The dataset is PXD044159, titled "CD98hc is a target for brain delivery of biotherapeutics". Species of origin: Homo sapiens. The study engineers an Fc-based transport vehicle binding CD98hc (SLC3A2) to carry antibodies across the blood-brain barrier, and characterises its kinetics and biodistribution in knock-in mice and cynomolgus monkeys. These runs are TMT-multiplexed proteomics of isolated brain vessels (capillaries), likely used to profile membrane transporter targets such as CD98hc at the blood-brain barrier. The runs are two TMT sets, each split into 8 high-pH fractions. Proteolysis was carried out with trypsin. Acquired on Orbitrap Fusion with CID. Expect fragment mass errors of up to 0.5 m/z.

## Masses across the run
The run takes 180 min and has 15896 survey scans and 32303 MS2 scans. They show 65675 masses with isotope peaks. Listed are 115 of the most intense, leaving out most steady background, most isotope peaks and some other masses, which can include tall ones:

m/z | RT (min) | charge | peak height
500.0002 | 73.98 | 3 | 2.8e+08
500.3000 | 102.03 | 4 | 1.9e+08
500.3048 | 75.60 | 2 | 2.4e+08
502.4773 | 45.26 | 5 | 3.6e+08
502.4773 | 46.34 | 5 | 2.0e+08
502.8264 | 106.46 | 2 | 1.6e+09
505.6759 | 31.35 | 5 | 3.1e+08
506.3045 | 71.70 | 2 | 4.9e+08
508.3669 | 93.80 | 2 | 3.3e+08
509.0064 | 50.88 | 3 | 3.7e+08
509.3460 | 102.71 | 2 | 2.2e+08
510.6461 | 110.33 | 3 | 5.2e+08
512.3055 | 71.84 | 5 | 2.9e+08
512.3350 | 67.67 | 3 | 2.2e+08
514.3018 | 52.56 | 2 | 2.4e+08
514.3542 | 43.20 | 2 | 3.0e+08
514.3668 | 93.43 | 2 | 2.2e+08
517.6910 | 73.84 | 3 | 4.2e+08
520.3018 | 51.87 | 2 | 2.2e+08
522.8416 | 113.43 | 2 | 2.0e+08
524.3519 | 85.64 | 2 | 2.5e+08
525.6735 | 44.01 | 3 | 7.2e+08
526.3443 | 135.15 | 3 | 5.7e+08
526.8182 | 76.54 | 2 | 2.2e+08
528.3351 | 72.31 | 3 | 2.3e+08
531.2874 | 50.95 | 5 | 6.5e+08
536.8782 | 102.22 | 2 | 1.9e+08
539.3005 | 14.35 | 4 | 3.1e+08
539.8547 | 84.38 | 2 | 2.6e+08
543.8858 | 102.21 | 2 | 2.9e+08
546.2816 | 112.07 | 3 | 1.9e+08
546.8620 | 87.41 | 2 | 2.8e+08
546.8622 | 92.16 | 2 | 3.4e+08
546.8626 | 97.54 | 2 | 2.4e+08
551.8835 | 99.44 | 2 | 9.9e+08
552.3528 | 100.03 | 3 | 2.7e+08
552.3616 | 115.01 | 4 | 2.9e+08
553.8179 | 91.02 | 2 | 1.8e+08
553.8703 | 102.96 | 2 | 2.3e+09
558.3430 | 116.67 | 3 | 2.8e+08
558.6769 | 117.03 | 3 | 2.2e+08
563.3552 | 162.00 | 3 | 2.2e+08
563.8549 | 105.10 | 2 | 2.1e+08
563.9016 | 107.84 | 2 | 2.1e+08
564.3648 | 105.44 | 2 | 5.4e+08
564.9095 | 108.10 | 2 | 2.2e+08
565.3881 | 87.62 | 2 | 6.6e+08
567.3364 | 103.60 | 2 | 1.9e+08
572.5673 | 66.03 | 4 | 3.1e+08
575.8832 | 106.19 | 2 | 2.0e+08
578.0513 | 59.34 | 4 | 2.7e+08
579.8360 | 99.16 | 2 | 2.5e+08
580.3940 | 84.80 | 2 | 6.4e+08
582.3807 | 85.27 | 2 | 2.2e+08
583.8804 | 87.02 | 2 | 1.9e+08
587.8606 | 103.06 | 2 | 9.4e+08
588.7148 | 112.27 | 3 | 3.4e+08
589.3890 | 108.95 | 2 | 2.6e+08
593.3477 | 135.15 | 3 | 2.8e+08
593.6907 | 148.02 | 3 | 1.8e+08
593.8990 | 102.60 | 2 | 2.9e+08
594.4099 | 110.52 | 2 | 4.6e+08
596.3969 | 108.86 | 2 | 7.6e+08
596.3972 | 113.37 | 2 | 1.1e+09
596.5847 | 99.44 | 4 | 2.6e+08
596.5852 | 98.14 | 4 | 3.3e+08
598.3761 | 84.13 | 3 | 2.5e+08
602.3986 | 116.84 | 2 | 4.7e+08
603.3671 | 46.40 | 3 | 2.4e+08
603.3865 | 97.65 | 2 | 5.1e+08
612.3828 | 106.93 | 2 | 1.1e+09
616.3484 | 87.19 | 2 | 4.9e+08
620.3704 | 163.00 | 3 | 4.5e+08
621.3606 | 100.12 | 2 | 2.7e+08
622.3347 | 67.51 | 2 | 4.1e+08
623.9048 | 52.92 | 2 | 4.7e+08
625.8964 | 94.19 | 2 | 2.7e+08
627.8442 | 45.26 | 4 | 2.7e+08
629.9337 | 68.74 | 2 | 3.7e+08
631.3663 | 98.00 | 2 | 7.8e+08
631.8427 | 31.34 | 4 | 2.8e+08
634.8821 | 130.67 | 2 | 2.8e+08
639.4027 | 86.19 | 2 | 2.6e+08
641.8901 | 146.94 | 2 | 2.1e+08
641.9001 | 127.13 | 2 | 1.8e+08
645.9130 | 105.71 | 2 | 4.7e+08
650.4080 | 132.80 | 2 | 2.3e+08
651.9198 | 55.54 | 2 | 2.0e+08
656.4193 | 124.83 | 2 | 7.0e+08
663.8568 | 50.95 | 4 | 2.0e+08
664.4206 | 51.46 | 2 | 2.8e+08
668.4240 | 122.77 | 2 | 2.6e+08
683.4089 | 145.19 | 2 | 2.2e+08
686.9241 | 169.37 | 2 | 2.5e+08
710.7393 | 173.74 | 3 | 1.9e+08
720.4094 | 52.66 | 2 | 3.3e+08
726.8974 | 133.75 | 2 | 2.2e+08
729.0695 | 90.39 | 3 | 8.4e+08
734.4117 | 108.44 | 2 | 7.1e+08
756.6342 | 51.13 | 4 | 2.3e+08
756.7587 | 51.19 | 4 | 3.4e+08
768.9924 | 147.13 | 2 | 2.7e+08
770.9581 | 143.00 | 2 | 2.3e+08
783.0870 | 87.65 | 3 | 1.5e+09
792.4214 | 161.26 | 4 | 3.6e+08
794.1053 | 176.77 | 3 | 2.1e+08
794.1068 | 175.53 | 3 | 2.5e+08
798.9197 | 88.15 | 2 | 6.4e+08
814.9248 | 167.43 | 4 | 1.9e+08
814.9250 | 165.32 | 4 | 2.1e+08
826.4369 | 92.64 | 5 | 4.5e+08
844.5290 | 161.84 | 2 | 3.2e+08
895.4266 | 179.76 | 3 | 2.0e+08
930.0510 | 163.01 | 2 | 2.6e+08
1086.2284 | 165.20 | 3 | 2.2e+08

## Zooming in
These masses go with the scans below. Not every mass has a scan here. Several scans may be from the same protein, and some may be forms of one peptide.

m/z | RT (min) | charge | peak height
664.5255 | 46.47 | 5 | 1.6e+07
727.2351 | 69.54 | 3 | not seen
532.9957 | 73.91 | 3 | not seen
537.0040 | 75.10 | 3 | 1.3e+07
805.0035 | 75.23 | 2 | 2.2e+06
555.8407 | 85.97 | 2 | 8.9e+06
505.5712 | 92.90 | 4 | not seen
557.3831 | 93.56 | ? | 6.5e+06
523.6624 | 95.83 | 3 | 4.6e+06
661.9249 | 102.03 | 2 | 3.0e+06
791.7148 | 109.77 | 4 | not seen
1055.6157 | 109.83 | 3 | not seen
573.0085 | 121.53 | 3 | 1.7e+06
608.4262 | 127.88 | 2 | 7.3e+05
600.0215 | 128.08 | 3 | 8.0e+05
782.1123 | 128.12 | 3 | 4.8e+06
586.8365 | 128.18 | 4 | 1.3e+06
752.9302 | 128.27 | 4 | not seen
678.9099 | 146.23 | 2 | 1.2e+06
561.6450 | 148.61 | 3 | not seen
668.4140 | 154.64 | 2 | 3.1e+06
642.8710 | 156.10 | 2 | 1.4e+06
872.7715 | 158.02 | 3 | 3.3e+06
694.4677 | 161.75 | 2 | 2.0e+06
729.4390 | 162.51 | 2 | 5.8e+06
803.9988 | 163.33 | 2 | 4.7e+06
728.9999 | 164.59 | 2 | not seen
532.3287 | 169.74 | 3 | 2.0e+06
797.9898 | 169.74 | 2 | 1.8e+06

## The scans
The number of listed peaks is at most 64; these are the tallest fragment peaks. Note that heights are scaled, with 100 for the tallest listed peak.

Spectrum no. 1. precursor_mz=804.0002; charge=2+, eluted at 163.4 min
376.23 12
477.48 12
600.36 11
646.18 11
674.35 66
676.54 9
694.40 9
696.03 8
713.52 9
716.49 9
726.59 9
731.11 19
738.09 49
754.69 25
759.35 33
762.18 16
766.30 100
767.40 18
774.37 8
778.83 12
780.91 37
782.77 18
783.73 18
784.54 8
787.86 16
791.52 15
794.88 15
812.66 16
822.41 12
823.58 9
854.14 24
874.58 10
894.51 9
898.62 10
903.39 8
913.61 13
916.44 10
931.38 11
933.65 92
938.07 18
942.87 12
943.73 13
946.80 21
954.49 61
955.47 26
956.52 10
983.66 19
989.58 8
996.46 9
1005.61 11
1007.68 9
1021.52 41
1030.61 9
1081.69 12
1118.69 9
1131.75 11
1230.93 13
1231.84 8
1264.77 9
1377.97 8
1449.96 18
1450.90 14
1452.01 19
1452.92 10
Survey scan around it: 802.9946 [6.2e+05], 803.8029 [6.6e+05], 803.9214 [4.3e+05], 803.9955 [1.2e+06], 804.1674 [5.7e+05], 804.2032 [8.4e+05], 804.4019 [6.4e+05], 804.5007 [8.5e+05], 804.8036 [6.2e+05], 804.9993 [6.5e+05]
Ion assignments: {"y1 +K[+229.1629]": 376.23, "y5": 676.54, "y7 +AF": 894.51, "y8 +L": 1007.68, "y11 +SVA": 1264.77, "b4": 600.36, "b5 +L": 713.52, "b7 +AF": 931.38, "b8 +V": 1030.61, "y8-H2O": 989.58, "b7-H2O": 913.61, "prec-H2O++": 794.88}
Match: [+229.1629]-LSVALAFVGGSK[+229.1629]
Assignment confidence: 99%

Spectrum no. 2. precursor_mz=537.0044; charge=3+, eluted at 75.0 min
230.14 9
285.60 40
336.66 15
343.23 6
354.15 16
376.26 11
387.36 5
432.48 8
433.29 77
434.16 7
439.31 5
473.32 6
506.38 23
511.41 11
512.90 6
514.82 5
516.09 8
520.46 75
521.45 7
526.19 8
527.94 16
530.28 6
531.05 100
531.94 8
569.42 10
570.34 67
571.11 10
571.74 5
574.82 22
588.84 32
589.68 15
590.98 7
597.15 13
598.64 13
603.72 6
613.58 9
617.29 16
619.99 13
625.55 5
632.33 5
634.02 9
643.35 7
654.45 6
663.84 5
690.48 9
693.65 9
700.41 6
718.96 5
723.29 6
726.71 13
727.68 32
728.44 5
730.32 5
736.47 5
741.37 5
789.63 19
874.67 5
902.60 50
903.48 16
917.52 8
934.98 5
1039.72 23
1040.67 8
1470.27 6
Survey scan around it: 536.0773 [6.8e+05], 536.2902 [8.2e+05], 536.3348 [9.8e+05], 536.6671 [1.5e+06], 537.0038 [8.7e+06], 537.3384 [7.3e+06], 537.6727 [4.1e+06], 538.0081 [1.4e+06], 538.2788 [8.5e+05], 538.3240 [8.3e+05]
Ion assignments: {"y1 +K[+229.1629]": 376.26, "y2 +G": 433.29, "y3 +H": 570.34, "y4++ +H": 354.15, "y9++": 634.02, "b1 +[+229.1629]-L": 343.23, "b3 +LL": 569.42, "b5 +YG": 789.63, "b6 +L": 902.60, "b7 +H": 1039.72, "b7++": 520.46, "b8++ +H": 588.84, "b9++ +G": 617.29, "y4-NH3": 690.48, "b7-H2O++": 511.41, "y3++ or b3++": 285.60, "prec-H2O+++": 531.05, "y2 isotope": 434.16, "b6 isotope": 903.48}
Match: [+229.1629]-LLLYGLHHGK[+229.1629]
Assignment confidence: 99%

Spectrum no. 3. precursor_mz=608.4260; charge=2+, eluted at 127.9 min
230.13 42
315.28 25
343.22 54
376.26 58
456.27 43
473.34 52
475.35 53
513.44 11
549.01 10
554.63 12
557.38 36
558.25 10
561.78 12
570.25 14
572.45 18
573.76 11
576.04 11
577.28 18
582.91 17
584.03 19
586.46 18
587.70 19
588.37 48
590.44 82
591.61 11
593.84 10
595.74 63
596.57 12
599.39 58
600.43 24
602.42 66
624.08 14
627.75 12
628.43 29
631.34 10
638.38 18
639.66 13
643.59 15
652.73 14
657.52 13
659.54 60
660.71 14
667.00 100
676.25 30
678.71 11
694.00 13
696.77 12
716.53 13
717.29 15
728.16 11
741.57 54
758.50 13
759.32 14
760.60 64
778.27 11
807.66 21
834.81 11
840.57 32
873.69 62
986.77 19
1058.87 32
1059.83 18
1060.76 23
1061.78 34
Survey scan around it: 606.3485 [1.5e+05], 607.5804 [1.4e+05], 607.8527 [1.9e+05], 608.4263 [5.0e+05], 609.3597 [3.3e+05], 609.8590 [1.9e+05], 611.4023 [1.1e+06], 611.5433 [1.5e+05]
Ion assignments: {"y1 +K[+229.1629]": 376.26, "y2 +V": 475.35, "y3 +I": 588.37, "y4 +A": 659.54, "y5 +T": 760.60, "y6 +L": 873.69, "b1 +[+229.1629]-L": 343.22, "b2 +L": 456.27, "b3 +T": 557.38, "b4 +A": 628.43, "b5 +I": 741.57, "b6 +V": 840.57, "a1": 315.28, "prec-H2O++": 599.39, "b3 isotope": 558.25, "y4 isotope": 660.71}
Match: [+229.1629]-LLTAIVK[+229.1629]
Assignment confidence: 90%
Other possibilities: [+229.1629]-LTLALVK[+229.1629] [5%]

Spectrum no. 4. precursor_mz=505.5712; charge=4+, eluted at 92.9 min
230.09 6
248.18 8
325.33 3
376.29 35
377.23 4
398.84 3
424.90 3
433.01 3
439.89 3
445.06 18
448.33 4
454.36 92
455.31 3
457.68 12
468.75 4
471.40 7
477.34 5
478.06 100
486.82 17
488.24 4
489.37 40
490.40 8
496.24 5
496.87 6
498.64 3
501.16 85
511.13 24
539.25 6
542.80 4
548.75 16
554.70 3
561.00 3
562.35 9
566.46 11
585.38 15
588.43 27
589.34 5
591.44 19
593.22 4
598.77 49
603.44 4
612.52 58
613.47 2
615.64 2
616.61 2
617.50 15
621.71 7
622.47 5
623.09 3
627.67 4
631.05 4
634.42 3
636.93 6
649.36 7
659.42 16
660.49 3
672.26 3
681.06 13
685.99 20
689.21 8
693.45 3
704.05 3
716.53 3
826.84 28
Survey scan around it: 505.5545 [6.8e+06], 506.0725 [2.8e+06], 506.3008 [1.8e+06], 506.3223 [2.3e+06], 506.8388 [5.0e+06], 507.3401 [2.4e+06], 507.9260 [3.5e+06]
Ion assignments: {"y1 +K[+229.1629]": 376.29, "y2 +L": 489.37, "y3 +V": 588.43, "y4 +A": 659.42, "y9++": 598.77, "y11++ +PI": 704.05, "b9++": 612.52, "b10++ +H": 681.06, "b10+++": 454.36, "b11++ +A": 716.53, "b11+++": 478.06, "b12+++ +V": 511.13, "y2-H2O": 471.40, "b4-NH3": 693.45, "a3": 585.38, "prec-H2O++++": 501.16, "y1 isotope": 377.23, "y3 isotope": 589.34, "y4 isotope": 660.49}
Match: [+229.1629]-QVRPIVGPFHAVLK[+229.1629]
Assignment confidence: 99%

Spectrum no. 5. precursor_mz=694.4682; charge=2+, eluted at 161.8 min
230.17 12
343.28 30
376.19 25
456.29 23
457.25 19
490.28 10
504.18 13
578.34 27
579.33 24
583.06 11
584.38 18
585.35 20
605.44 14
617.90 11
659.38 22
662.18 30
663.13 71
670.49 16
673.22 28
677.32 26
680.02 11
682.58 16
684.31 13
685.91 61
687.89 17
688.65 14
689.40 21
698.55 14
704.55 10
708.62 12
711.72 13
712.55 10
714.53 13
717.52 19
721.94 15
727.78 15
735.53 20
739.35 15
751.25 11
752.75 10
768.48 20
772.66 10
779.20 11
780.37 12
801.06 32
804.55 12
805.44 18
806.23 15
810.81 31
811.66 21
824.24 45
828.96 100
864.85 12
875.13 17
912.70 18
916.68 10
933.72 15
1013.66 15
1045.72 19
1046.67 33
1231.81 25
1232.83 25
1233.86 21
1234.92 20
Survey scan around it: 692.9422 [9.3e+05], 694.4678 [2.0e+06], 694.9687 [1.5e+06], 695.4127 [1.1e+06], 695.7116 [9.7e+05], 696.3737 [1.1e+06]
Ion assignments: {"y1 +K[+229.1629]": 376.19, "y3 +TT": 578.34, "y5 +LL": 804.55, "y7 +LQ": 1045.72, "b1 +[+229.1629]-L": 343.28, "b2 +L": 456.29, "b3 +Q": 584.38, "b5 +LL": 810.81, "prec-H2O++": 685.91, "b5 isotope": 811.66}
Match: [+229.1629]-LLQLLTTK[+229.1629]
Assignment confidence: 90%

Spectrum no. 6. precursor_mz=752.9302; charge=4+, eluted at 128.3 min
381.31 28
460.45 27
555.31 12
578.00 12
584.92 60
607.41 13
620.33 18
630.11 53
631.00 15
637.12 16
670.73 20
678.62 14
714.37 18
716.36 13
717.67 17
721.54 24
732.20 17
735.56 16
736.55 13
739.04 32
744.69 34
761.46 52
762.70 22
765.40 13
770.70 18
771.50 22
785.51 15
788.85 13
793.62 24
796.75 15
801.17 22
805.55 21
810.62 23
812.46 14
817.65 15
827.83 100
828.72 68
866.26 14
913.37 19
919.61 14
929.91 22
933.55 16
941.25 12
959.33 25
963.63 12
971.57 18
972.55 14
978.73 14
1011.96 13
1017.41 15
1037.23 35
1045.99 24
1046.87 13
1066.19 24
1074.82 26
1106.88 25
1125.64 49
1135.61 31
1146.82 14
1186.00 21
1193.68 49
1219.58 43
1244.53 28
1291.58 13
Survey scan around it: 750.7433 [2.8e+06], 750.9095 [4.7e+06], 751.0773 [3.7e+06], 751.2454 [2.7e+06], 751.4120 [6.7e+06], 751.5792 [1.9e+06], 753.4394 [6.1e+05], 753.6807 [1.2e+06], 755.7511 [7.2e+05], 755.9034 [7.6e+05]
Ion assignments: {"y5": 607.41, "y7 +PG": 761.46, "y7++": 381.31, "y9 +PI": 971.57, "y14++": 735.56, "b3 +[+229.1629]-VLI": 555.31, "b7": 919.61, "b7++": 460.45, "b14++": 770.70, "b11++ or y12++": 630.11, "b12++ or y13++": 678.62, "b15++ or y16++": 827.83, "y9 isotope": 972.55}
Match: [+229.1629]-VLIHGLGPGGQPALNPLSSPIPGTPHPR
Assignment confidence: 90%

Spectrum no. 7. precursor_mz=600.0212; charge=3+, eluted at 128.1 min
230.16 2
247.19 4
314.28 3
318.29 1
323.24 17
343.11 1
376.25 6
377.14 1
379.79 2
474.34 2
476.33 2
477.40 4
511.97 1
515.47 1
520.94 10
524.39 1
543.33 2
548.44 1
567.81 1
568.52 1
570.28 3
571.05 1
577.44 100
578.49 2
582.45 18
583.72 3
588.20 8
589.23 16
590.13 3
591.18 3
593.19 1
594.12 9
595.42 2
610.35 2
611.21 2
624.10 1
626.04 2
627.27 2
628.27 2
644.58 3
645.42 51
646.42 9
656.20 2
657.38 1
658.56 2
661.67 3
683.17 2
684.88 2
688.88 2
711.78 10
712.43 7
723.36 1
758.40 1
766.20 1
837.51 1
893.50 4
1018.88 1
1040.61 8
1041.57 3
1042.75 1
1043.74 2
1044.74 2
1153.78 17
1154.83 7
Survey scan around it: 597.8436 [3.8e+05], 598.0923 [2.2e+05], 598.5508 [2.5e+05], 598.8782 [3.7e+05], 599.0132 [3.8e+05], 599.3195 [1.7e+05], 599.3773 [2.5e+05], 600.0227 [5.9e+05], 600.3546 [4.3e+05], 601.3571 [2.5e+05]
Ion assignments: {"y1 +K[+229.1629]": 376.25, "y2 +T": 477.40, "y4 +PA": 645.42, "y4++": 323.24, "y5++ +I": 379.79, "y9++": 583.72, "b7": 893.50, "b8 +F": 1040.61, "b8++": 520.94, "b9 +I": 1153.78, "b9++": 577.44, "b12++ +PAT": 711.78, "prec-H2O+++": 594.12, "y1 isotope": 377.14, "y4 isotope": 646.42, "b8 isotope": 1041.57, "b9 isotope": 1154.83}
Match: [+229.1629]-TVTTGGFFIPATK[+229.1629]
Assignment confidence: 99%

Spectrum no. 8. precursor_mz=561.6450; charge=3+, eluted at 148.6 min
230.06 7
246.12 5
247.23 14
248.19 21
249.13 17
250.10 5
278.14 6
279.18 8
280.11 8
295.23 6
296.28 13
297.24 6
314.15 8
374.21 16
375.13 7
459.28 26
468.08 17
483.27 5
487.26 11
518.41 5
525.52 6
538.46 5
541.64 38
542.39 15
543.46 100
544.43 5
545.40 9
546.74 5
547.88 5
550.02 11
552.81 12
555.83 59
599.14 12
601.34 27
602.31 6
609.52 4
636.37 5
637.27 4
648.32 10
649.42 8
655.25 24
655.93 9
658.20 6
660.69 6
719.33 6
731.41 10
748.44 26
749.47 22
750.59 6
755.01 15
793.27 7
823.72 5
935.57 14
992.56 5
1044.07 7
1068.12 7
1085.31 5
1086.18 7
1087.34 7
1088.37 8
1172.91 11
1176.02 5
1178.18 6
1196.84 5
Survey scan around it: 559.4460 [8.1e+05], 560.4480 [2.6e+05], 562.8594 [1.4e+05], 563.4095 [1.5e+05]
Ion assignments: {"y2 +AR": 246.12, "y3 +Q": 374.21, "y4 +L": 487.26, "y5 +N": 601.34, "y6 +F": 748.44, "y8++ +TW": 518.41, "b4": 648.32, "b6 +TW": 935.57, "b7++ +F": 541.64, "b8++ +N": 599.14, "b9++ +L": 655.25, "b10++ +Q": 719.33, "b11++ +A": 755.01, "b6-H2O++ or y7-NH3++": 459.28, "y7++ or b6++": 468.08, "b5-H2O or y6-NH3": 731.41, "prec-H2O+++": 555.83, "y5 isotope": 602.31}
Match: [+229.1629]-AIAYTWFNLQAR
Assignment confidence: 99%

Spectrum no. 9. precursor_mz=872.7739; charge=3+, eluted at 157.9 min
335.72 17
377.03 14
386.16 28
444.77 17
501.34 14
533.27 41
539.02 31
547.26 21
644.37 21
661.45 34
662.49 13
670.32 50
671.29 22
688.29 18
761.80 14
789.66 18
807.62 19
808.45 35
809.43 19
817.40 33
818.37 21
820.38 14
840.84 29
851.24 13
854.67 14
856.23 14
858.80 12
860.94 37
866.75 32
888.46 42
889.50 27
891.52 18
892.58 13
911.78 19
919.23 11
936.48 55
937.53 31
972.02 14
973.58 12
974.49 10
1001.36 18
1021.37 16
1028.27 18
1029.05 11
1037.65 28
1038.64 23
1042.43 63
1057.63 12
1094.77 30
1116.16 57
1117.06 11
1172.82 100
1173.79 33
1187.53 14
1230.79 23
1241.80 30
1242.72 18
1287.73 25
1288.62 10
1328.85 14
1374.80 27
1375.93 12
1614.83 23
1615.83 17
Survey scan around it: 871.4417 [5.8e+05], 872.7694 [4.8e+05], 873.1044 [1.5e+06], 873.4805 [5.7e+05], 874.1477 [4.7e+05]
Ion assignments: {"y3 +NPR": 386.16, "y4 +F": 533.27, "y5 +H": 670.32, "y5++": 335.72, "y6 +F": 817.40, "y7 +A": 888.46, "y7++": 444.77, "y8++ +I": 501.34, "y11 +GND": 1287.73, "y12 +S": 1374.80, "y12++": 688.29, "y13++ +F": 761.80, "y15++ +TG": 840.84, "b3 +[+229.1629]-FAV": 547.26, "b4 +N": 661.45, "b5 +F": 808.45, "b6 +Q": 936.48, "b7 +T": 1037.65, "b9 +GF": 1241.80, "b13": 1614.83, "b16++ +IAF": 973.58, "b17++ +H": 1042.43, "b19++ +FN": 1172.82, "y11++ or b4-NH3": 644.37, "prec-H2O+++": 866.75, "b4 isotope": 662.49, "y5 isotope": 671.29, "b5 isotope": 809.43, "y6 isotope": 818.37, "y7 isotope": 889.50, "b6 isotope": 937.53, "b7 isotope": 1038.64, "b9 isotope": 1242.72, "y11 isotope": 1288.62, "y12 isotope": 1375.93, "b13 isotope": 1615.83}
Match: [+229.1629]-FAVNFQTGFSGNDIAFHFNPR as its M+1 isotope
Assignment confidence: 80%
Other possibilities: [+229.1629]-FAVDFQTGFSGNDIAFHFNPR [10%]

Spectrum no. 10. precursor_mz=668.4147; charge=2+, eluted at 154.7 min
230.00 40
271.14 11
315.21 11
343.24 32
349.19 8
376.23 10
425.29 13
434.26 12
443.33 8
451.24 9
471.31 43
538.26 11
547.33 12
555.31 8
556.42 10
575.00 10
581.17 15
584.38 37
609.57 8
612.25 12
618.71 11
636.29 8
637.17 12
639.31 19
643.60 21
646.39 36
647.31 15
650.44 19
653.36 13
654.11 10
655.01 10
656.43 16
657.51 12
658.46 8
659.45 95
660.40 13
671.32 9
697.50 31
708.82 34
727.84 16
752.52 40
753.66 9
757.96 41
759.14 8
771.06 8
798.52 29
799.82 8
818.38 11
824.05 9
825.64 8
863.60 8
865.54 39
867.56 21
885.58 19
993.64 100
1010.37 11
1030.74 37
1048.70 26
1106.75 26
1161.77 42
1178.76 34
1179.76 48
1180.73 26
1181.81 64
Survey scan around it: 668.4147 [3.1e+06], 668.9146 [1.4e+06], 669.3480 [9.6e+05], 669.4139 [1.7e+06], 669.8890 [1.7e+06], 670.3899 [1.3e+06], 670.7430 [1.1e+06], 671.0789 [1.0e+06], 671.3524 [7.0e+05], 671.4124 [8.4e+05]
Ion assignments: {"y3 +YLR": 451.24, "y4 +S": 538.26, "y5 +T": 639.31, "y6 +L": 752.52, "y7 +I": 865.54, "y8 +Q": 993.64, "b1 +[+229.1629]-L": 343.24, "b2 +Q": 471.31, "b3 +I": 584.38, "b4 +L": 697.50, "b5 +T": 798.52, "b6 +S": 885.58, "b7 +Y": 1048.70, "b8 +L": 1161.77, "y2-NH3": 271.14, "y3-NH3": 434.26, "b6-H2O": 867.56, "a1": 315.21, "a2": 443.33, "a3": 556.42, "prec-H2O++": 659.45, "y6 isotope": 753.66}
Match: [+229.1629]-LQILTSYLR
Assignment confidence: 99%

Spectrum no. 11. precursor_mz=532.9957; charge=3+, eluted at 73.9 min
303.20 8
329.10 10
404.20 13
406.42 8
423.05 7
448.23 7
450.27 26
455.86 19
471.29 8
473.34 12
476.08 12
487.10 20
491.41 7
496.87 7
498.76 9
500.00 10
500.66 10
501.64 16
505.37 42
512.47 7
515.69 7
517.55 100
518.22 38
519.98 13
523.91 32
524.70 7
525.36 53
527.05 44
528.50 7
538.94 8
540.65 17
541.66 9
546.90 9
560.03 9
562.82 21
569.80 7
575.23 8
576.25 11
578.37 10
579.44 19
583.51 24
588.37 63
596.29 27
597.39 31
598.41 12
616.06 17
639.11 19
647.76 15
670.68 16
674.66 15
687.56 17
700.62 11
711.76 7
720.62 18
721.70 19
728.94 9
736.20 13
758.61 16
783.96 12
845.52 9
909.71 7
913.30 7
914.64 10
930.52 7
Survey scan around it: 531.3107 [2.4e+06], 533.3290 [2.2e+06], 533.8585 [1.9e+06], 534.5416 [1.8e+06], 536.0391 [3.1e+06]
Ion assignments: {"y3 +AGR": 303.20, "y4 +T": 404.20, "y5 +I": 517.55, "y6 +A": 588.37, "y7 +V": 687.56, "y8 +A": 758.61, "y9 +S": 845.52, "y11++ +PI": 528.50, "b7++": 455.86, "b8++ +V": 505.37, "b10++ +AI": 597.39, "b3-NH3": 525.36, "prec-H2O+++": 527.05}
Match: [+229.1629]-RVGPISAVAITAGR
Assignment confidence: 99%

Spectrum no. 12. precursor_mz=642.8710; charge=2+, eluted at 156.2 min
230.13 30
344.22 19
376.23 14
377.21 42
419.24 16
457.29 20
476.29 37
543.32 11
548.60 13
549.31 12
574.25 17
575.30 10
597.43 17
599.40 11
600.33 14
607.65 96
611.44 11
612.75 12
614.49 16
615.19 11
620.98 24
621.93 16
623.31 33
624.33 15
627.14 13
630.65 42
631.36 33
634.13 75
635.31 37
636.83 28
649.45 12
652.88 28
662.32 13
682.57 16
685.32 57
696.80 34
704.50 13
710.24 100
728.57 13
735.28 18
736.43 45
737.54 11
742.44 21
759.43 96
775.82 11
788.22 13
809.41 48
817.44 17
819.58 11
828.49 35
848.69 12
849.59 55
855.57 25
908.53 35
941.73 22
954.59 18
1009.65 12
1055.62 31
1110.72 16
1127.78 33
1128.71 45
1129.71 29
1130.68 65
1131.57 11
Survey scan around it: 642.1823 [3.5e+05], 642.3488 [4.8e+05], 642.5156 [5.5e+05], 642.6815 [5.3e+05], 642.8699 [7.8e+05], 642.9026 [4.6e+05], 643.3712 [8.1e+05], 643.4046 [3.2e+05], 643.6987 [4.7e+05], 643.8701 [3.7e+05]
Ion assignments: {"y4": 549.31, "y5 +L": 662.32, "y6 +F": 809.41, "y7 +V": 908.53, "b1 +[+229.1629]-F": 377.21, "b2 +V": 476.29, "b3 +F": 623.31, "b4 +L": 736.43, "b5 +L": 849.59, "b6 +C[+57.0215]": 1009.65, "b7 +T": 1110.72, "prec-H2O++": 634.13, "b3 isotope": 624.33, "b4 isotope": 737.54}
Match: [+229.1629]-FVFLLC[+57.0215]TR
Assignment confidence: 99%

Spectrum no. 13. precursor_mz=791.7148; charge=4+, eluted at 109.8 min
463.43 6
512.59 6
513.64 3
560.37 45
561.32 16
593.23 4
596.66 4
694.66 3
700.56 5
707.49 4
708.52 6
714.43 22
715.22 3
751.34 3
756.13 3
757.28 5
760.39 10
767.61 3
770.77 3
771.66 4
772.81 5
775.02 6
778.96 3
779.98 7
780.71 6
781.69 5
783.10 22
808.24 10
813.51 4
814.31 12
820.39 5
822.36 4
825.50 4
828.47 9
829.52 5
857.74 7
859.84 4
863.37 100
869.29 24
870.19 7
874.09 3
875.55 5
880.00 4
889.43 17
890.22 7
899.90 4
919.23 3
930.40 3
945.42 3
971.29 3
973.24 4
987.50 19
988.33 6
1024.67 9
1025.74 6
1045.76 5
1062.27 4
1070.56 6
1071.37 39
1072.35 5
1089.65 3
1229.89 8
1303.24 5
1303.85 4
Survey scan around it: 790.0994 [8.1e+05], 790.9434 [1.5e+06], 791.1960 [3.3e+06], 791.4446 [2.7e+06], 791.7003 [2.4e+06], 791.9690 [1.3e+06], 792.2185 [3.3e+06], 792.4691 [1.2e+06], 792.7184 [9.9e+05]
Ion assignments: {"y3 +PSK[+229.1629]": 560.37, "y4 +F": 707.49, "y5 +T": 808.24, "y16+++": 714.43, "b5": 700.56, "b6 +Q": 828.47, "b8 +PV": 1024.67, "b13++": 889.43, "b15++ +PV": 987.50, "b17++ +PA": 1071.37, "y3 isotope": 561.32, "b6 isotope": 829.52, "b8 isotope": 1025.74}
Match: [+229.1629]-AQAVTQPVPLANK[+229.1629]PVPAQSTFPSK[+229.1629]
Assignment confidence: 90%

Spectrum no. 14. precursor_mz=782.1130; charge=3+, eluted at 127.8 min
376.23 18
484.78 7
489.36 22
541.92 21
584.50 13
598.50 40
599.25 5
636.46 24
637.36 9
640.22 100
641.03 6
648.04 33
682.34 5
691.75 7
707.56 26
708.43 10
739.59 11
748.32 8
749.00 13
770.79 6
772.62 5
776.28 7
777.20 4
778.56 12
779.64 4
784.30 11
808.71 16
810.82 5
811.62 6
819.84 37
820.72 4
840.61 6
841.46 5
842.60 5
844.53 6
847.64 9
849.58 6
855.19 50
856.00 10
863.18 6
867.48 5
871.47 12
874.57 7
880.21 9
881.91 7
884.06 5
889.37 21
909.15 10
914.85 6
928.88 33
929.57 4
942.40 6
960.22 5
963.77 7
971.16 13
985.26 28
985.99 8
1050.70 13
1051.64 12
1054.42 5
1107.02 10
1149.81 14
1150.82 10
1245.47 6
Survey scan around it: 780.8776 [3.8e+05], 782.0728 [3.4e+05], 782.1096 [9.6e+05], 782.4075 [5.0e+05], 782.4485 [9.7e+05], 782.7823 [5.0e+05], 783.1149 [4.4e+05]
Ion assignments: {"y1 +K[+229.1629]": 376.23, "y3 +FL": 636.46, "y4 +A": 707.56, "y5 +A": 778.56, "y6 +A": 849.58, "y7 +N": 963.77, "y8 +S": 1050.70, "y9 +V": 1149.81, "b6": 840.61, "b7++ +Q": 484.78, "b8++ +N": 541.92, "b9++ +I": 598.50, "b10++ +V": 648.04, "b12++ +SN": 748.32, "b13++ +A": 784.30, "b14++ +A": 819.84, "b15++ +A": 855.19, "y14-H2O++": 863.18, "b4-H2O": 584.50, "b12-H2O++": 739.59, "b3 or y2": 489.36, "y15++ or b16++": 928.88, "b17++ or y16-H2O++": 985.26, "y3 isotope": 637.36, "y4 isotope": 708.43, "y5 isotope": 779.64, "y9 isotope": 1150.82}
Match: [+229.1629]-GAMITHQNIVSNAAAFLK[+229.1629]
Assignment confidence: 99%

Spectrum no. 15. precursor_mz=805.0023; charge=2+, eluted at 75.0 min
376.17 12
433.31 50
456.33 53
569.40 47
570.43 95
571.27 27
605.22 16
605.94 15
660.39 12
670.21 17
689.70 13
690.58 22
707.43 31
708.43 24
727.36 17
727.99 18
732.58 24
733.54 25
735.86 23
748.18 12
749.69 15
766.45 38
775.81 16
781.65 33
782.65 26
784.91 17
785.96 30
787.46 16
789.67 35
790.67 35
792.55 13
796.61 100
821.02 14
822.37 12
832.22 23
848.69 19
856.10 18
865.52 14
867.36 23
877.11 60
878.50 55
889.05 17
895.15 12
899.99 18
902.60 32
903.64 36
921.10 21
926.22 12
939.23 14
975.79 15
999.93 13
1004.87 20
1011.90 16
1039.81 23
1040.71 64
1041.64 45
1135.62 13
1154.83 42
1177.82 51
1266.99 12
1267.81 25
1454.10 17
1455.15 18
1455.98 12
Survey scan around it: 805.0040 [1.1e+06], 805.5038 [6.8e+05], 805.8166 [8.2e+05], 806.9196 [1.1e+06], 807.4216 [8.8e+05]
The same neutral mass as scan 2, in a different charge state and at about the same time. Recurring here: scan 2's b3, b6, b7, y1, y2 and y3.
Ion assignments: {"y1 +K[+229.1629]": 376.17, "y2 +G": 433.31, "y3 +H": 570.43, "y4 +H": 707.43, "y7 +YGL": 1040.71, "b2 +[+229.1629]-LL": 456.33, "b3 +L": 569.40, "b4 +Y": 732.58, "b6 +GL": 902.60, "b7 +H": 1039.81, "y8-H2O": 1135.62, "y3 isotope": 571.27, "y7 isotope": 1041.64}
Match: [+229.1629]-LLLYGLHHGK[+229.1629]
Assignment confidence: 99%

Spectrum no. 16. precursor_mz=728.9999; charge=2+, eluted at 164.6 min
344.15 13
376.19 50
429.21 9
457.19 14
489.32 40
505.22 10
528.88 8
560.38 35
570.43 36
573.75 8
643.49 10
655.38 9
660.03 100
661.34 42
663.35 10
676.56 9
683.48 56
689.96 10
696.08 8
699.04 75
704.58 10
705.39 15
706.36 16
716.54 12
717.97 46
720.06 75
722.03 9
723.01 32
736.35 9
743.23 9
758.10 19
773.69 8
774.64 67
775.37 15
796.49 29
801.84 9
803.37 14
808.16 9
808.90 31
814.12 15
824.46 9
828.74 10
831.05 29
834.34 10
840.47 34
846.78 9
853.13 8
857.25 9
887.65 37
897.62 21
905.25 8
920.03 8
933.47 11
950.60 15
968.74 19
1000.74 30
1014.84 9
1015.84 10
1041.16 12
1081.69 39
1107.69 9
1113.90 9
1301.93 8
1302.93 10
Ion assignments: {"y1 +K[+229.1629]": 376.19, "y2 +I": 489.32, "y3 +A": 560.38, "y4 +T": 661.34, "y5 +L": 774.64, "y6 +I": 887.65, "y7 +L": 1000.74, "y8 +L": 1113.90, "b1 +[+229.1629]-N": 344.15, "b2 +L": 457.19, "b3 +L": 570.43, "b4 +I": 683.48, "b5 +L": 796.49, "b6 +T": 897.62, "b7 +A": 968.74, "b8 +I": 1081.69, "y4-H2O": 643.49, "b7-H2O": 950.60, "prec-H2O++": 720.06}
Match: [+229.1629]-NLLILTAIK[+229.1629]
Assignment confidence: 99%

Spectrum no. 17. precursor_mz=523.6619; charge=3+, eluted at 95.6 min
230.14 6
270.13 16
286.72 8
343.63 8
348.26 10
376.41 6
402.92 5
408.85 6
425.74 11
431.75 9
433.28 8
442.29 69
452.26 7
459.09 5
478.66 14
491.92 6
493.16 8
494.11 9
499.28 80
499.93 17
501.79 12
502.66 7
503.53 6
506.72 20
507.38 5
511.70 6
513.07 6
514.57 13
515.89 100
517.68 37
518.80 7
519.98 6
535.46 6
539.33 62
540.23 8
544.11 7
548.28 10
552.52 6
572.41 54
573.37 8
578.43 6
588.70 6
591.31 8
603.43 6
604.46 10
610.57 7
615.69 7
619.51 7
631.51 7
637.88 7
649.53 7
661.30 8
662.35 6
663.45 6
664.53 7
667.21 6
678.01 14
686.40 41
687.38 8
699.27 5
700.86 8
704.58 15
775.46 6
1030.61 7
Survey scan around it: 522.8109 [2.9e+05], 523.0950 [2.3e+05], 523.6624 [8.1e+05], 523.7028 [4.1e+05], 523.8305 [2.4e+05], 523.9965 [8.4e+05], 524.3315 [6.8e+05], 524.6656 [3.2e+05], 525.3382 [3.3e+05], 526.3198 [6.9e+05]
Ion assignments: {"y4": 442.29, "y5 +P": 539.33, "y5++": 270.13, "y6 +F": 686.40, "y6++": 343.63, "y9++ +PTL": 499.28, "y10++ +K[+229.1629]": 678.01, "b3 +TLK[+229.1629]": 572.41, "b3++": 286.72, "b7": 1030.61, "b7++": 515.89, "b10++ +PAV": 649.53, "b6-H2O++": 433.28, "prec-H2O+++": 517.68, "y5 isotope": 540.23, "b3 isotope": 573.37, "y6 isotope": 687.38}
Match: TLK[+229.1629]PTLFPAVPR
Assignment confidence: 99%

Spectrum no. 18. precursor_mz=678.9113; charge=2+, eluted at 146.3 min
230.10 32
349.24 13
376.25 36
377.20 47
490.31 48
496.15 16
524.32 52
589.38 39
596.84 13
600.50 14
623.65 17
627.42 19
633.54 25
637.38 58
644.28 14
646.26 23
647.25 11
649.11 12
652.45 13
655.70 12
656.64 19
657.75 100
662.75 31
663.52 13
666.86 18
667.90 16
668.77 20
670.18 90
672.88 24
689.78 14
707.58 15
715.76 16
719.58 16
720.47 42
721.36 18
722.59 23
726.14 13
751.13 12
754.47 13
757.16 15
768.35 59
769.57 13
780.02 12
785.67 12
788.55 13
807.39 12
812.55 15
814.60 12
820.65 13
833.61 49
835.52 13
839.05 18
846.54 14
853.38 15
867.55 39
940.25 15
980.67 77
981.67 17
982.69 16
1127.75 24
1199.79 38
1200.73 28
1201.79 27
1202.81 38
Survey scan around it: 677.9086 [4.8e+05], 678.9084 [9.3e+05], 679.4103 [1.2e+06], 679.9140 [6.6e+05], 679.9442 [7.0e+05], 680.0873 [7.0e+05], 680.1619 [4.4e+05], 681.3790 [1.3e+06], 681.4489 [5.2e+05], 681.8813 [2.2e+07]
Ion assignments: {"y1 +K[+229.1629]": 376.25, "y2 +N": 490.31, "y3 +V": 589.38, "y4 +M": 720.47, "y5 +L": 833.61, "y6 +F": 980.67, "b1 +[+229.1629]-F": 377.20, "b2 +F": 524.32, "b3 +L": 637.38, "b4 +M": 768.35, "b5 +V": 867.55, "a1": 349.24, "prec-H2O++": 670.18, "y4 isotope": 721.36, "y6 isotope": 981.67}
Match: [+229.1629]-FFLMVNK[+229.1629]
Assignment confidence: 99%

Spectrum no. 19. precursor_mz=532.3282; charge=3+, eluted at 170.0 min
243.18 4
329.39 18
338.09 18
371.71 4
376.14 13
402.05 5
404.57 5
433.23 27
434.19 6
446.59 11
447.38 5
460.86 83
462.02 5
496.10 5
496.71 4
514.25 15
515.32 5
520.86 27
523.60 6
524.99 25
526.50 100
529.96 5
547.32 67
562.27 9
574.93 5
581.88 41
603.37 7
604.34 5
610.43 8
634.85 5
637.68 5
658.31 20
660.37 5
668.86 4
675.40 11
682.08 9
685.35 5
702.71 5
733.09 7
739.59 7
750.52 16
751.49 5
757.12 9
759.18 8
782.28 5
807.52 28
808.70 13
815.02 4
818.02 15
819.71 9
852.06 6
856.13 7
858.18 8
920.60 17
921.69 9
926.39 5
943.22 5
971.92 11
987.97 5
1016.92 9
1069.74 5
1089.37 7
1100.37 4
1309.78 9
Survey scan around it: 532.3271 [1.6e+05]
Ion assignments: {"y1 +K[+229.1629]": 376.14, "y2 +G": 433.23, "y3 +N": 547.32, "y4 +Q": 675.40, "y7++ +FGL": 496.71, "b3 +[+229.1629]-FLL": 603.37, "b4 +F": 750.52, "b5 +G": 807.52, "b6 +L": 920.60, "b6++": 460.86, "b7++ +Q": 524.99, "b8++ +N": 581.88, "y4-NH3": 658.31, "prec-H2O+++": 526.50, "y2 isotope": 434.19, "b4 isotope": 751.49, "b5 isotope": 808.70, "b6 isotope": 921.69}
Match: [+229.1629]-FLLFGLQNGK[+229.1629]
Assignment confidence: 99%

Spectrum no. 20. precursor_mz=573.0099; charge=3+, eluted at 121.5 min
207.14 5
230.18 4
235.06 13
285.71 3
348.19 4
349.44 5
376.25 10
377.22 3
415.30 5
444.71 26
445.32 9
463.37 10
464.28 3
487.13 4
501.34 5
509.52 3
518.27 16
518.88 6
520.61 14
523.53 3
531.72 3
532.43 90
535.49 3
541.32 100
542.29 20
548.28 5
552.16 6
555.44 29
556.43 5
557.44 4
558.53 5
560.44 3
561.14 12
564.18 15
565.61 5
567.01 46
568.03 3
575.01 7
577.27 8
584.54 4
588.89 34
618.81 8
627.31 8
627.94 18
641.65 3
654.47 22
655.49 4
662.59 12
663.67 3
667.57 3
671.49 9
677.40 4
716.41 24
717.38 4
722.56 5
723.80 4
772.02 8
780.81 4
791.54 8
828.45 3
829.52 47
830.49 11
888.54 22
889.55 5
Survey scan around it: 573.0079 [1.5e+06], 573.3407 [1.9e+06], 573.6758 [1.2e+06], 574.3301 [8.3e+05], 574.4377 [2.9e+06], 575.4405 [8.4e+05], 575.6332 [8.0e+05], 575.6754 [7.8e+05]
Ion assignments: {"y5": 541.32, "y6 +I": 654.47, "y7 +H": 791.54, "y8 +P": 888.54, "y8++": 444.71, "y9++ +L": 501.34, "b4": 716.41, "b5 +L": 829.52, "b7++ +PH": 532.43, "b8++ +I": 588.89, "b11++ +PVA": 722.56, "b12++ +V": 772.02, "a3": 560.44, "prec-H2O+++": 567.01, "y5 isotope": 542.29, "y6 isotope": 655.49, "b4 isotope": 717.38, "b5 isotope": 830.49, "y8 isotope": 889.55}
Match: [+229.1629]-WATQLPHIPVAVR
Assignment confidence: 99%

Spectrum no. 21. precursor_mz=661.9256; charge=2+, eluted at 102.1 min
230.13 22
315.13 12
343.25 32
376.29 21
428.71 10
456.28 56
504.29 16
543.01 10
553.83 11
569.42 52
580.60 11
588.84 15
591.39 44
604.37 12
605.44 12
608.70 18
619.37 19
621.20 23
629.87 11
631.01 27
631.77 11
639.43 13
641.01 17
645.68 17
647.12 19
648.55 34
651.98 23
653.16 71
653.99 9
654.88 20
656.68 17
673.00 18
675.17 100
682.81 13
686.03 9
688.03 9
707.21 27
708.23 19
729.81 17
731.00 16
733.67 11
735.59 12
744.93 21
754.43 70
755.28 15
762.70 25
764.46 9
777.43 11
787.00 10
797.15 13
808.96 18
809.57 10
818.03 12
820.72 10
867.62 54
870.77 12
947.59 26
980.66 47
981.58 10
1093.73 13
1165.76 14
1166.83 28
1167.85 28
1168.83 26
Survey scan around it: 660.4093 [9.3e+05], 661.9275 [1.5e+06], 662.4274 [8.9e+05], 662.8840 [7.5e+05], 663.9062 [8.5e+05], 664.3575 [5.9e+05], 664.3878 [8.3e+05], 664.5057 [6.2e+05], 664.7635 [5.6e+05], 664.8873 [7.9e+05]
Ion assignments: {"y1 +K[+229.1629]": 376.29, "y2 +Q": 504.29, "y3 +S": 591.39, "y4 +Y": 754.43, "y5 +L": 867.62, "y6 +L": 980.66, "b1 +[+229.1629]-L": 343.25, "b2 +L": 456.28, "b3 +L": 569.42, "b6 +YSQ": 947.59, "prec-H2O++": 653.16, "y4 isotope": 755.28, "y6 isotope": 981.58}
Match: [+229.1629]-LLLYSQK[+229.1629]
Assignment confidence: 85%
Other possibilities: something unlisted [15%]

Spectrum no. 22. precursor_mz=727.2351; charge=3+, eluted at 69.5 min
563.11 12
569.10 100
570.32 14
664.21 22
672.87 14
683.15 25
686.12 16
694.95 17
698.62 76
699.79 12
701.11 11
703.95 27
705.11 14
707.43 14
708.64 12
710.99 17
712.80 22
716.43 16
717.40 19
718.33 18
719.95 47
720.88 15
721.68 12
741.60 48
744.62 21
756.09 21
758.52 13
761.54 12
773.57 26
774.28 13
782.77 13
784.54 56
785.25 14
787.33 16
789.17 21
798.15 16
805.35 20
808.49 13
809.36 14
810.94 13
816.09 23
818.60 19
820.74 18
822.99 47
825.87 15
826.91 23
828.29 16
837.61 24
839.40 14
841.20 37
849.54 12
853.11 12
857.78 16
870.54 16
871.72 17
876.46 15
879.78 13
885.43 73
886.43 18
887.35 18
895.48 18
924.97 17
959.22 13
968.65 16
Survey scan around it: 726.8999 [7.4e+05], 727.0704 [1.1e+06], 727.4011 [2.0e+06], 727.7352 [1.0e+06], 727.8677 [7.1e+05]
Ion assignments: no ion series assigned
Match: unassigned

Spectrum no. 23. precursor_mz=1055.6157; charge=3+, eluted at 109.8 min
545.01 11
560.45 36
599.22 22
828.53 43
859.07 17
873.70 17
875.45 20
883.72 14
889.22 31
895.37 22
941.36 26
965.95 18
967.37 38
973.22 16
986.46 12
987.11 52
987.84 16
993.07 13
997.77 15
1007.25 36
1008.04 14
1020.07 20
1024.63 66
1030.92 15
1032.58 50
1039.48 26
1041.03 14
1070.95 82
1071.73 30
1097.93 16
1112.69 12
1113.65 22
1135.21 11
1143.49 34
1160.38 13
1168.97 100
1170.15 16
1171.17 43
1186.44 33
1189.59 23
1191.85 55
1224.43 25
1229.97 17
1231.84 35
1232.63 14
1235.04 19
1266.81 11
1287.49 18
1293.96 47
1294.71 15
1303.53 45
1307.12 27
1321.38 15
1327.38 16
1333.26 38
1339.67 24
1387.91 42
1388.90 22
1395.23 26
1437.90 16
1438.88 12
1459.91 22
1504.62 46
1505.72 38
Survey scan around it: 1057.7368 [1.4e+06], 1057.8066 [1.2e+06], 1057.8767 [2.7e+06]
Compared with scan 13, this peptide measures about 1.00 Da heavier. The peaks in common include that scan's b6, b8, b15++ and y3.
Ion assignments: {"y3 +PSK[+229.1629]": 560.45, "y9": 1191.85, "y11 +PV": 1387.91, "y21++": 1333.26, "b6": 828.53, "b8 +PV": 1024.63, "b15++": 987.84, "b20++": 1229.97, "b21++ +F": 1303.53, "b23++ +PS": 1395.23, "y18-H2O++": 1160.38, "y19-H2O++": 1224.43, "y11 isotope": 1388.90}
Match: [+229.1629]-AQAVTQPVPLAN[+0.9840]K[+229.1629]PVPAQSTFPSK[+229.1629]
Assignment confidence: 55%
Other possibilities: [+229.1629]-AQAVTQPVPLANK[+229.1629]PVPAQSTFPSK[+229.1629] as its M+1 isotope [15%]; [+229.1629]-AQAVTQPVPLANK[+229.1629]PVPAQ[+0.9840]STFPSK[+229.1629] [10%]; something unlisted [20%]

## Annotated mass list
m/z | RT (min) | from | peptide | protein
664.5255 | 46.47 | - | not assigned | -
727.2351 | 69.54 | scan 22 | not assigned | -
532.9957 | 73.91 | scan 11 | [+229.1629]-RVGPISAVAITAGR | TNXB
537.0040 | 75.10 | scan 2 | [+229.1629]-LLLYGLHHGK[+229.1629] | TNXB
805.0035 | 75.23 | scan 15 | [+229.1629]-LLLYGLHHGK[+229.1629] | TNXB
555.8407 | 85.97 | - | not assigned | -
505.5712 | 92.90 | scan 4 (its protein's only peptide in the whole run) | [+229.1629]-QVRPIVGPFHAVLK[+229.1629] | FBLN1 (rests on one peptide)
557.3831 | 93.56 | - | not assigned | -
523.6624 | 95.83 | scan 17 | TLK[+229.1629]PTLFPAVPR | ACSL5
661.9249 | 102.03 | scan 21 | [+229.1629]-LLLYSQK[+229.1629] | ABCA1
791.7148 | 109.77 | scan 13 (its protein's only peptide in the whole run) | [+229.1629]-AQAVTQPVPLANK[+229.1629]PVPAQSTFPSK[+229.1629] | YLPM1 (rests on one peptide)
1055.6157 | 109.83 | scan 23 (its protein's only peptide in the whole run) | [+229.1629]-AQAVTQPVPLAN[+0.9840]K[+229.1629]PVPAQSTFPSK[+229.1629] (uncertain) | YLPM1, if the peptide is right (rests on one peptide)
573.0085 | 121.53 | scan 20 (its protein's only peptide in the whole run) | [+229.1629]-WATQLPHIPVAVR | BBS9 (rests on one peptide)
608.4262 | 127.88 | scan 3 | [+229.1629]-LLTAIVK[+229.1629] | AP1B1 (or a close relative)
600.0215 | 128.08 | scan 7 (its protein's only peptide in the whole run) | [+229.1629]-TVTTGGFFIPATK[+229.1629] | ARHGAP31 (rests on one peptide)
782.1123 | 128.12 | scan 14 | [+229.1629]-GAMITHQNIVSNAAAFLK[+229.1629] | ACSL5
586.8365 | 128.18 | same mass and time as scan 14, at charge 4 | [+229.1629]-GAMITHQNIVSNAAAFLK[+229.1629] | ACSL5
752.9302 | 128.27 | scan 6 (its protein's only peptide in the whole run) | [+229.1629]-VLIHGLGPGGQPALNPLSSPIPGTPHPR | BARHL2 (rests on one peptide)
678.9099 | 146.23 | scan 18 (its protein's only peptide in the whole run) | [+229.1629]-FFLMVNK[+229.1629] | AP4S1 (rests on one peptide)
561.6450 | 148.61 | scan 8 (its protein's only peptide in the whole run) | [+229.1629]-AIAYTWFNLQAR | NFIB (rests on one peptide)
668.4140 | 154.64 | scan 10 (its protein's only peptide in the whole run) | [+229.1629]-LQILTSYLR | GPATCH11 (rests on one peptide)
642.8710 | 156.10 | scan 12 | [+229.1629]-FVFLLC[+57.0215]TR | CHD8 (or a close relative)
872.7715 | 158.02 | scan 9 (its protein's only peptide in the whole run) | [+229.1629]-FAVNFQTGFSGNDIAFHFNPR as its M+1 isotope (uncertain) | LGALS9, if the peptide is right (rests on one peptide)
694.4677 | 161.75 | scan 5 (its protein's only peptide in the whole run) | [+229.1629]-LLQLLTTK[+229.1629] | NCOA2 (rests on one peptide)
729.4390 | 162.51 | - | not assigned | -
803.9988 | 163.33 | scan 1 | [+229.1629]-LSVALAFVGGSK[+229.1629] | ABCA1
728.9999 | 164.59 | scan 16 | [+229.1629]-NLLILTAIK[+229.1629] | CLTC (or a close relative)
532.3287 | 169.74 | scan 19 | [+229.1629]-FLLFGLQNGK[+229.1629] | TNXB
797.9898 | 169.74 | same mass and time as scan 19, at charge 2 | [+229.1629]-FLLFGLQNGK[+229.1629] | TNXB

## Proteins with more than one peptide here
- Scans 1 and 21: 2 peptides of Phospholipid-transporting ATPase ABCA1 (ABCA1, O95477). These scans cover residues 112-118 and 1041-1052 of its 2261 residues.
- Scans 2, 11, 15 and 19: 3 peptides of Tenascin-X (TNXB, P22105). These scans cover residues 1842-1865 and 3328-3337 of its 4244 residues.
- Scans 14 and 17: 2 peptides of Long-chain-fatty-acid--CoA ligase 5 (ACSL5, Q9ULC5). These scans cover residues 270-287 and 342-353 of its 683 residues.